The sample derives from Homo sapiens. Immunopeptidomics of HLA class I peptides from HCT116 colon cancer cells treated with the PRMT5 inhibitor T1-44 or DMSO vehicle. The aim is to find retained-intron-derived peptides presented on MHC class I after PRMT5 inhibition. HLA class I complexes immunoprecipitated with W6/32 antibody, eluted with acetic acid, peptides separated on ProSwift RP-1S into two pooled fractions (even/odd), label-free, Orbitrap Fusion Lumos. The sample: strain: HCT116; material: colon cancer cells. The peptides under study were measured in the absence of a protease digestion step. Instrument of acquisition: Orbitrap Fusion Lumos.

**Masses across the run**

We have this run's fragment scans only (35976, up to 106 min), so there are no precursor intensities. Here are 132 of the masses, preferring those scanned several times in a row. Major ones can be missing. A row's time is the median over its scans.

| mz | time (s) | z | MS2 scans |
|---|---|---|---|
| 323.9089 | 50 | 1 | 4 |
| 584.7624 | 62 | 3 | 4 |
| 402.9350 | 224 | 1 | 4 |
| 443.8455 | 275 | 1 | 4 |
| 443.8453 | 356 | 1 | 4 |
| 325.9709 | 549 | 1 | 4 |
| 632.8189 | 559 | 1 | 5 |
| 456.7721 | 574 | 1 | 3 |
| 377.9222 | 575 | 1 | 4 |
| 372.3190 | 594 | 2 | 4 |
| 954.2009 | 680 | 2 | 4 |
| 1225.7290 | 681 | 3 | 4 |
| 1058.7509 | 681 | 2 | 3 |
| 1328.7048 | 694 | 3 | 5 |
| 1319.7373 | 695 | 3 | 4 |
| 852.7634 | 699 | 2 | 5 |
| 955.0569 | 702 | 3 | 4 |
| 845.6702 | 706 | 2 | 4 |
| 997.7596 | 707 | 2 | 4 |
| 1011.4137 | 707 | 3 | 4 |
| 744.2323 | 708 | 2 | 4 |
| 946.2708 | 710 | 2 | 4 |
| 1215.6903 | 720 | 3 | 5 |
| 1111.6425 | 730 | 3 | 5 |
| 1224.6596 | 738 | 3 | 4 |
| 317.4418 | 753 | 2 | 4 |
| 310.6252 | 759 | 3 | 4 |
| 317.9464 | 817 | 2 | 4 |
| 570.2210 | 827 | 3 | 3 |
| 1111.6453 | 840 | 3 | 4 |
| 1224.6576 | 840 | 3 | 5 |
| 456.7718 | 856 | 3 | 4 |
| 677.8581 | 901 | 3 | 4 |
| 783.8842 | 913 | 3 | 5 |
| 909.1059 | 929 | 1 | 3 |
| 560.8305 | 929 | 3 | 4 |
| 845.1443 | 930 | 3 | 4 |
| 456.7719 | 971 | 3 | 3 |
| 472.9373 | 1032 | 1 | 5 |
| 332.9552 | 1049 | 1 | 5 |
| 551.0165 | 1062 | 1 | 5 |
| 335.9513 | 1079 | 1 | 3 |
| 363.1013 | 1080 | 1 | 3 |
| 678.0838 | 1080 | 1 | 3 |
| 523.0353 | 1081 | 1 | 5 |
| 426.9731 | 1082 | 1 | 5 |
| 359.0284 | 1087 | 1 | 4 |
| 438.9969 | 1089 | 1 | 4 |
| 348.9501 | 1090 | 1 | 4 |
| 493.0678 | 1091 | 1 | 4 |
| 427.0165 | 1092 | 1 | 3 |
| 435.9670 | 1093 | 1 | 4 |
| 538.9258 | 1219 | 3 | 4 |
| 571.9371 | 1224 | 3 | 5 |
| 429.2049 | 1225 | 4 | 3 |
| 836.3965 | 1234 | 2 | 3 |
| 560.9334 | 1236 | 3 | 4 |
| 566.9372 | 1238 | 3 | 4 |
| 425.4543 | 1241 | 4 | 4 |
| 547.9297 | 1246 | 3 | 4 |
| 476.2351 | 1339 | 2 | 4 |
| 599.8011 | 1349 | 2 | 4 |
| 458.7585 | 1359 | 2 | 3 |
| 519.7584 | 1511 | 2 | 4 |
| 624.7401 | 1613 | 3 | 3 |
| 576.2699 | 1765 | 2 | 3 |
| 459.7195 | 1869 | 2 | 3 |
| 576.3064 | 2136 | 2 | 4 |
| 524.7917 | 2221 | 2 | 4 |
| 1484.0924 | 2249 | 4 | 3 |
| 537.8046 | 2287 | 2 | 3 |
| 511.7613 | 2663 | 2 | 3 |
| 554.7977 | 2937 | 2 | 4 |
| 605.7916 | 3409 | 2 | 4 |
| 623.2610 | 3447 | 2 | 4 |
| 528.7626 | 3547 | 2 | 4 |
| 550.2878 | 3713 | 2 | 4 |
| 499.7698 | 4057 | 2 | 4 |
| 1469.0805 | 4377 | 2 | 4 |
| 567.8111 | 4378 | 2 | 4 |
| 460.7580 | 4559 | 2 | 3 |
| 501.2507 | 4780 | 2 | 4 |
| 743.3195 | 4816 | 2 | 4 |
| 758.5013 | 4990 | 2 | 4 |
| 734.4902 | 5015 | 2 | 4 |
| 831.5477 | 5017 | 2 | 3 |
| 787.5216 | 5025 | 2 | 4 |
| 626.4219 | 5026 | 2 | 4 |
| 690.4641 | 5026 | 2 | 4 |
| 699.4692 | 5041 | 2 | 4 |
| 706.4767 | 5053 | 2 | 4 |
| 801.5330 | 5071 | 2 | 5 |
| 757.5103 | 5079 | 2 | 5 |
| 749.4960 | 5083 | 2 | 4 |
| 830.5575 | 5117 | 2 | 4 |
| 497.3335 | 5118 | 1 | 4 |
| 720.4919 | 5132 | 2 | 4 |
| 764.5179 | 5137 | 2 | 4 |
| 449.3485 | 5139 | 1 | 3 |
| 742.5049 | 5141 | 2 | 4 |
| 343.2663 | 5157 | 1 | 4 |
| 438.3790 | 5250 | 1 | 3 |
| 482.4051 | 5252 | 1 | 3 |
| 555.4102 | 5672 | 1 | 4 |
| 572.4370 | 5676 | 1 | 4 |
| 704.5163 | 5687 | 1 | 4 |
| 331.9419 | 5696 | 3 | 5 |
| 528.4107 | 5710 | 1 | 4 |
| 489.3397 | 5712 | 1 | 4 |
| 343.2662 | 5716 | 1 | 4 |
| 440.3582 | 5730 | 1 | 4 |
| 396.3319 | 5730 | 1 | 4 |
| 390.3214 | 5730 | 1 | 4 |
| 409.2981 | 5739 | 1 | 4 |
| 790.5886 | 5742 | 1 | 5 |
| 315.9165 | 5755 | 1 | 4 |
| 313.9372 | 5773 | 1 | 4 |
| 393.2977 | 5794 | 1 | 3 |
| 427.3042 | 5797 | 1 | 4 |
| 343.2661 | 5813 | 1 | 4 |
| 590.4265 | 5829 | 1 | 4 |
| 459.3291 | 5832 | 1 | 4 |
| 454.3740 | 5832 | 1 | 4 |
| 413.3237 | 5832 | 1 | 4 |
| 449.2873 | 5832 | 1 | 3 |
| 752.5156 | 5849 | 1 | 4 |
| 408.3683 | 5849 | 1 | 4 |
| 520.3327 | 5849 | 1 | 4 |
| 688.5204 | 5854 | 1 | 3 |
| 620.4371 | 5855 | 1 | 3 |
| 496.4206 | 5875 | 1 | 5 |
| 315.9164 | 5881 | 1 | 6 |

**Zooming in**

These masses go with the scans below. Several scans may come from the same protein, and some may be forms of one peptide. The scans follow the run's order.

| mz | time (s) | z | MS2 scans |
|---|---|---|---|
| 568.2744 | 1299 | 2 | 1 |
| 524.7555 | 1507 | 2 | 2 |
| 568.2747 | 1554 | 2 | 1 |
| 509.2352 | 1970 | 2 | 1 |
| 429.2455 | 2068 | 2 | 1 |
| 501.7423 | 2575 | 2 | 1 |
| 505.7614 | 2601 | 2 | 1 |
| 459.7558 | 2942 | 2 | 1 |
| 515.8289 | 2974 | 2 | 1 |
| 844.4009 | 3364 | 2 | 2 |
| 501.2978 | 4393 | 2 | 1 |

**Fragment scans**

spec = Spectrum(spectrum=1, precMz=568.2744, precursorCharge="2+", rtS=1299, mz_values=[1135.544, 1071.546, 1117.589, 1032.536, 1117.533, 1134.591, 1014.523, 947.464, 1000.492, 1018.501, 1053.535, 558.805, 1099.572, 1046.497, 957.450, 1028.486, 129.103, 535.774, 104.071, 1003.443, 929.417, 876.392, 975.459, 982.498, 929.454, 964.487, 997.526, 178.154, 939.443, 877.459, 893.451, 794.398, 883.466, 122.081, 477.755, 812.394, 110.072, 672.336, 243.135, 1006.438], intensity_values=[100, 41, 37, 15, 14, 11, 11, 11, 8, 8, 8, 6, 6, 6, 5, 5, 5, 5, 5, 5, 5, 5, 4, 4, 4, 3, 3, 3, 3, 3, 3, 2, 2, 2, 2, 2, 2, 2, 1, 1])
Peak identities:
672.336 → b5
812.394 → b7-CH4SO
876.392 → b7
877.459 → y8
947.464 → a8
957.450 → b8-H2O
975.459 → b8
982.498 → b9-CH4SO
1018.501 → a9
1028.486 → b9-H2O
1046.497 → b9
1135.544 → p
Leading candidate: EEERKGM(ox)VAA 0.90
Protein: Ribosyldihydronicotinamide dehydrogenase [quinone] (NQO2, P16083)

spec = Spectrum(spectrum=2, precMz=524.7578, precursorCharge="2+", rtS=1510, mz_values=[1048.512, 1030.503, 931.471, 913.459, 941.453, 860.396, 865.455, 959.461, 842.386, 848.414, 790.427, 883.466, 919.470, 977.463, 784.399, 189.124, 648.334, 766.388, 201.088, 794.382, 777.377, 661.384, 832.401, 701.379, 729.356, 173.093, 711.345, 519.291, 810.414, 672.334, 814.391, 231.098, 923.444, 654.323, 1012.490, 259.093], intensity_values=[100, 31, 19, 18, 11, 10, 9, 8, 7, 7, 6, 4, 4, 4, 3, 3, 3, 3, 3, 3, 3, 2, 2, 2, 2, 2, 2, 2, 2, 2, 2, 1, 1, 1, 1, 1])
Relative to scan 1, the neutral mass is about 87.03 Da lighter. The peaks in common include scan 1's b5. Shifted by that mass: that scan's b9 to 959.461 (b8 here), y8 to 790.427 (y7 here).
Peak identities:
189.124 → y2
231.098 → a2
259.093 → b2
654.323 → b5-H2O
661.384 → y6
672.334 → b5
711.345 → b6-H2O
729.356 → b6
790.427 → y7
832.401 → a7
842.386 → b7-H2O
860.396 → b7
919.470 → y8
931.471 → a8
941.453 → b8-H2O
959.461 → b8
1048.512 → p
Leading candidate: EEERKGMVA 0.99
Protein: Ribosyldihydronicotinamide dehydrogenase [quinone] (NQO2, P16083)
Another precursor seems to contribute: AEAEETARTA/2 at m/z 524.75, with b2 201.088, y5 519.291, y6 648.334, y7 777.377, y8 848.414, y9 977.463

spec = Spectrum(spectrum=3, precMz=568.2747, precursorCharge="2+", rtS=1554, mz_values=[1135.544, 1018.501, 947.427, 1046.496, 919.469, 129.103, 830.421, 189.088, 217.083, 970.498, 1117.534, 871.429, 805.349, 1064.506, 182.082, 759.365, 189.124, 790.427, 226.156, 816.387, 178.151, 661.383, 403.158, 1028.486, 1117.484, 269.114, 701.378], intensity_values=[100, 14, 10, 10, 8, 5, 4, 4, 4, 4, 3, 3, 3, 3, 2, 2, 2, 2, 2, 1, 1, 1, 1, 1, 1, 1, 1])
Compared with scan 2, this peptide measures about 87.03 Da heavier. Shared peaks include scan 2's y2, y6, y7 and y8. Moved by the same mass: scan 2's b5 to 759.365 (b6 here), b6 to 816.387 (b7 here), b7 to 947.427 (b8 here), b8 to 1046.496 (b9 here).
Peak identities:
189.088 → a2
189.124 → y2
217.083 → b2
661.383 → y6
759.365 → b6
790.427 → y7
816.387 → b7
919.469 → y8
947.427 → b8
1018.501 → a9
1028.486 → b9-H2O
1046.496 → b9
1135.544 → p
Leading candidate: SEEERKGMVA 0.99
Protein: Ribosyldihydronicotinamide dehydrogenase [quinone] (NQO2, P16083)

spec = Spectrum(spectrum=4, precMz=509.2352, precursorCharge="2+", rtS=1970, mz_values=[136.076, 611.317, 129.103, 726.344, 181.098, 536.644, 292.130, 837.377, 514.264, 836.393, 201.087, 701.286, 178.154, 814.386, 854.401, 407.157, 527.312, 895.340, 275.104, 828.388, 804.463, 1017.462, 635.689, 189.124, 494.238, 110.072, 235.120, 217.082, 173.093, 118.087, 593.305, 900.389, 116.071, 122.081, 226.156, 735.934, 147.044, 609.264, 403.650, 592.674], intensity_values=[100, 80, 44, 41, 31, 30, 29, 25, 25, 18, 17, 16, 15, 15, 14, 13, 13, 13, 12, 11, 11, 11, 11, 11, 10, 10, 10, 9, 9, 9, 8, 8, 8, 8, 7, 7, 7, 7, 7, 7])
Peak identities:
110.072 → imm(H)
118.087 → y1
136.076 → imm(Y)
173.093 → internal-TA
189.124 → y2
235.120 → internal-PH
275.104 → b2-NH3
292.130 → b2
407.157 → b3
494.238 → internal-PHSTA
514.264 → y5
593.305 → y6-H2O
611.317 → y6
726.344 → y7
836.393 → y8-H2O
837.377 → y8-NH3
854.401 → y8
900.389 → b8
1017.462 → p
Leading candidate: YQDPHSTAV 0.99
Protein: Epidermal growth factor receptor (EGFR, P00533)

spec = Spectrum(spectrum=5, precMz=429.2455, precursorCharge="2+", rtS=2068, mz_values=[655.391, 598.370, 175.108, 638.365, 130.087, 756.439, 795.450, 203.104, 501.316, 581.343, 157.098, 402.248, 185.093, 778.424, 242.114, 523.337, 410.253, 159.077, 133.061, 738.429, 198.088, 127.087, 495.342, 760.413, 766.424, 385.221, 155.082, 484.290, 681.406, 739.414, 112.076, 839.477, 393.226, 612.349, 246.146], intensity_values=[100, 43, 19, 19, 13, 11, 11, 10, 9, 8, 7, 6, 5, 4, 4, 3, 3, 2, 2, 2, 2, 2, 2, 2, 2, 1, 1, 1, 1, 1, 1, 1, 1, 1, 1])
Peak identities:
127.087 → internal-GP-CO
133.061 → y1
155.082 → internal-GP
159.077 → internal-TG
175.108 → a2
185.093 → b2-H2O
203.104 → b2
242.114 → b3-H2O
246.146 → y2
385.221 → y3-NH3
402.248 → y3
410.253 → internal-GPVR
484.290 → y4-NH3
501.316 → y4
581.343 → y5-NH3
598.370 → y5
612.349 → b6
638.365 → y6-NH3
655.391 → y6
738.429 → y7-H2O
739.414 → y7-NH3
756.439 → y7
Leading candidate: TTGPVRIN 0.99
Protein: E3 ubiquitin-protein ligase RBBP6 (RBBP6, Q7Z6E9)

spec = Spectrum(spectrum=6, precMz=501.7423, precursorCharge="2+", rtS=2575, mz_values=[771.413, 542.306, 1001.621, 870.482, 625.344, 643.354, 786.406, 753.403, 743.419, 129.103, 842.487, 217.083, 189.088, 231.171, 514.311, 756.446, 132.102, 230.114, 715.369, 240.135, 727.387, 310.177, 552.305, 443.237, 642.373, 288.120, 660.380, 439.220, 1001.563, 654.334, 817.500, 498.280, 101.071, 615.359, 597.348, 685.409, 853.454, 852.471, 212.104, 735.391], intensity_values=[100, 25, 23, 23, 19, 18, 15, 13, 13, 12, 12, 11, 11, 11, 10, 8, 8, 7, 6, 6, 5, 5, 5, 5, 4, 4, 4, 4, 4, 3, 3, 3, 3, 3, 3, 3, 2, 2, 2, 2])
Peak identities:
129.103 → y1-H2O
189.088 → a2
217.083 → b2
288.120 → b3
310.177 → y2
439.220 → y3
552.305 → y4
715.369 → y5
786.406 → y6
Leading candidate: DTAYIEYK 0.80; else SEAYIEKY 0.05

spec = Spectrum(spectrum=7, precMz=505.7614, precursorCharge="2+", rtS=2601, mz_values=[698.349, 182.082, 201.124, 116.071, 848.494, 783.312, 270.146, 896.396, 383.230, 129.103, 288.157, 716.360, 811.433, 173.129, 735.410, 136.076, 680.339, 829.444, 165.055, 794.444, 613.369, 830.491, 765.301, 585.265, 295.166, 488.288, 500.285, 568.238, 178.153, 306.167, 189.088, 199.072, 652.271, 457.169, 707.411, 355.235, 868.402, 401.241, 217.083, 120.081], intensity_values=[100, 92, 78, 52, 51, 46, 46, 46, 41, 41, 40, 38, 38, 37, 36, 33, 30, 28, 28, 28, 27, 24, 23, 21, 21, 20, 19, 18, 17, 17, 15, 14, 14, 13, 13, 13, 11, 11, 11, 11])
Peak identities:
136.076 → imm(Y)
182.082 → y1
189.088 → a2
199.072 → b2-H2O
217.083 → b2
295.166 → y2
457.169 → b5-H2O
585.265 → b6-H2O
698.349 → b7-H2O
707.411 → y6
716.360 → b7
794.444 → y7
811.433 → b8-H2O
829.444 → b8
Leading candidate: ESSGNKLLY 0.99
Protein: E3 ubiquitin-protein ligase RBBP6 (RBBP6, Q7Z6E9)

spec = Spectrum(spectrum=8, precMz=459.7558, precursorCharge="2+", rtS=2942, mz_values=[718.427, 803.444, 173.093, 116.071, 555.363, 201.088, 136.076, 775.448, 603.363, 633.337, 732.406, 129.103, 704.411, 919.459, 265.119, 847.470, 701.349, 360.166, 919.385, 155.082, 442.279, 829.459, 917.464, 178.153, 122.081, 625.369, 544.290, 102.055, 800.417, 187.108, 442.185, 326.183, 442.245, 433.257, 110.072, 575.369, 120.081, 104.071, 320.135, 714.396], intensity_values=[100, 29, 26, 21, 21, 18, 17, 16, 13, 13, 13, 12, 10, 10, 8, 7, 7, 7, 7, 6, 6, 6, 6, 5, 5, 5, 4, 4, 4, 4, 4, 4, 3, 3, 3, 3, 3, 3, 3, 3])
Peak identities:
102.055 → imm(E)
116.071 → y1
136.076 → imm(Y)
173.093 → a2
187.108 → y2
201.088 → b2
433.257 → internal-YLR
442.279 → y4
555.363 → y5
633.337 → b5
704.411 → a6
714.396 → b6-H2O
718.427 → y6
732.406 → b6
775.448 → a7
803.444 → b7
829.459 → y7-H2O
847.470 → y7
Leading candidate: AEYLRVAP 0.99
Protein: Epidermal growth factor receptor (EGFR, P00533)

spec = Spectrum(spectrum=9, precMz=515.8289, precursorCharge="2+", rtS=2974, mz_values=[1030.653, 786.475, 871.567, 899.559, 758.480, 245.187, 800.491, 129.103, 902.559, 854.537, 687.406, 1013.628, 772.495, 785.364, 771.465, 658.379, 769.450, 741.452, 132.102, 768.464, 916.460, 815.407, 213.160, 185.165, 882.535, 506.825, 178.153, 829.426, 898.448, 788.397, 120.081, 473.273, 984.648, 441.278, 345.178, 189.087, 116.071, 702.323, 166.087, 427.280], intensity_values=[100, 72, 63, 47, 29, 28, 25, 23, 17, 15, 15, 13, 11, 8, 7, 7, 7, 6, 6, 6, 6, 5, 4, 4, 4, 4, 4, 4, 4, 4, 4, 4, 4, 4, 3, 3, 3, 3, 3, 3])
Peak identities:
132.102 → y1
245.187 → y2
345.178 → b3
441.278 → b8-H2O²⁺
473.273 → b4
506.825 → p-H2O²⁺
687.406 → b6
758.480 → a7
768.464 → b7-H2O
769.450 → b7-NH3
786.475 → b7
871.567 → a8
882.535 → b8-NH3
899.559 → b8
902.559 → y8
1030.653 → p
Leading candidate: KTDKTLVLL 0.99
Protein: Profilin-1 (PFN1, P07737)

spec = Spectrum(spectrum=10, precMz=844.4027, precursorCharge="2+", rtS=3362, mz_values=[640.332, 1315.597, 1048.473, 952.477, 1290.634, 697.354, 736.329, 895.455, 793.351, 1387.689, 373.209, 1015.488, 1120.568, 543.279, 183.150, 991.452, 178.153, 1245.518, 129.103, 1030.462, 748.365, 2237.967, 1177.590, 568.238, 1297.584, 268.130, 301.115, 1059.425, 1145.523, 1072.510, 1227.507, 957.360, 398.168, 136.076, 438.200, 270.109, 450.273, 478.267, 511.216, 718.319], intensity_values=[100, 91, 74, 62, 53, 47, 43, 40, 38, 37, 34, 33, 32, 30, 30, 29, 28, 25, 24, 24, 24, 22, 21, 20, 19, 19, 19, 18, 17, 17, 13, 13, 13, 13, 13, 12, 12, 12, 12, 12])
Peak identities: no ion series assigned
Leading candidate: no peptide assigned

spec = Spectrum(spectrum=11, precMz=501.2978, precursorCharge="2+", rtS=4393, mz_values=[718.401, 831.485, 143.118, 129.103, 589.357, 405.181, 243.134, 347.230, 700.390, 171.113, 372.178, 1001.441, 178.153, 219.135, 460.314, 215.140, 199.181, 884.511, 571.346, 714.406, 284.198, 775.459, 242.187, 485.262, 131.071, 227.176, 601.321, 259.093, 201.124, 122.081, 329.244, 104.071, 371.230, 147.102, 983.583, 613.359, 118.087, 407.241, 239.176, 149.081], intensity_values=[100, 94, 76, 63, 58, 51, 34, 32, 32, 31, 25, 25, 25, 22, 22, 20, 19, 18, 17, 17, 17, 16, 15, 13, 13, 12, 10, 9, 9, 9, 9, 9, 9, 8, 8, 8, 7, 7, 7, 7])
Peak identities:
118.087 → y1
143.118 → a2
171.113 → b2
199.181 → internal-LL-CO
201.124 → y2-H2O
215.140 → internal-LE-CO
219.135 → y2
227.176 → internal-LL
242.187 → internal-LK
243.134 → internal-LE
259.093 → internal-EE
284.198 → b3
347.230 → y3
371.230 → internal-ELK
372.178 → internal-LEE
407.241 → y7-H2O²⁺
460.314 → y4
485.262 → internal-LLEE
571.346 → y5-H2O
589.357 → y5
700.390 → y6-H2O
718.401 → y6
831.485 → y7
884.511 → b8
Leading candidate: GLLEELKTV 0.99
Protein: Stalled ribosome sensor GCN1 (GCN1, Q92616)

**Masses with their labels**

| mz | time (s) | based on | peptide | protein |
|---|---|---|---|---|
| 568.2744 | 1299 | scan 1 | EEERKGM(ox)VAA | NQO2 |
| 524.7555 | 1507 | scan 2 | EEERKGMVA | NQO2 |
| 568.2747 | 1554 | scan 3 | SEEERKGMVA | NQO2 |
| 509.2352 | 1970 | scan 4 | YQDPHSTAV | EGFR |
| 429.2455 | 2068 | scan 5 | TTGPVRIN | RBBP6 |
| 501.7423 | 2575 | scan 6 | DTAYIEYK (uncertain) | - |
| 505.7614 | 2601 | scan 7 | ESSGNKLLY | RBBP6 |
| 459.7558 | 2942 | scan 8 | AEYLRVAP | EGFR |
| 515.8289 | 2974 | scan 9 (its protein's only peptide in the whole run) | KTDKTLVLL | PFN1 (rests on one peptide) |
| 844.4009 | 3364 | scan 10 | unknown | - |
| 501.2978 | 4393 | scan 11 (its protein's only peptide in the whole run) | GLLEELKTV | GCN1 (rests on one peptide) |

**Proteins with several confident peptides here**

- Scans 1, 2 and 3: 3 peptides of Ribosyldihydronicotinamide dehydrogenase [quinone] (NQO2, P16083). These scans cover residues 197-207 of its 231 residues.
- Scans 4 and 8: 2 peptides of Epidermal growth factor receptor (EGFR, P00533). These scans cover residues 1125-1133 and 1195-1202 of its 1210 residues.
- Scans 5 and 7: 2 peptides of E3 ubiquitin-protein ligase RBBP6 (RBBP6, Q7Z6E9). These scans cover residues 487-494 and 1581-1589 of its 1792 residues.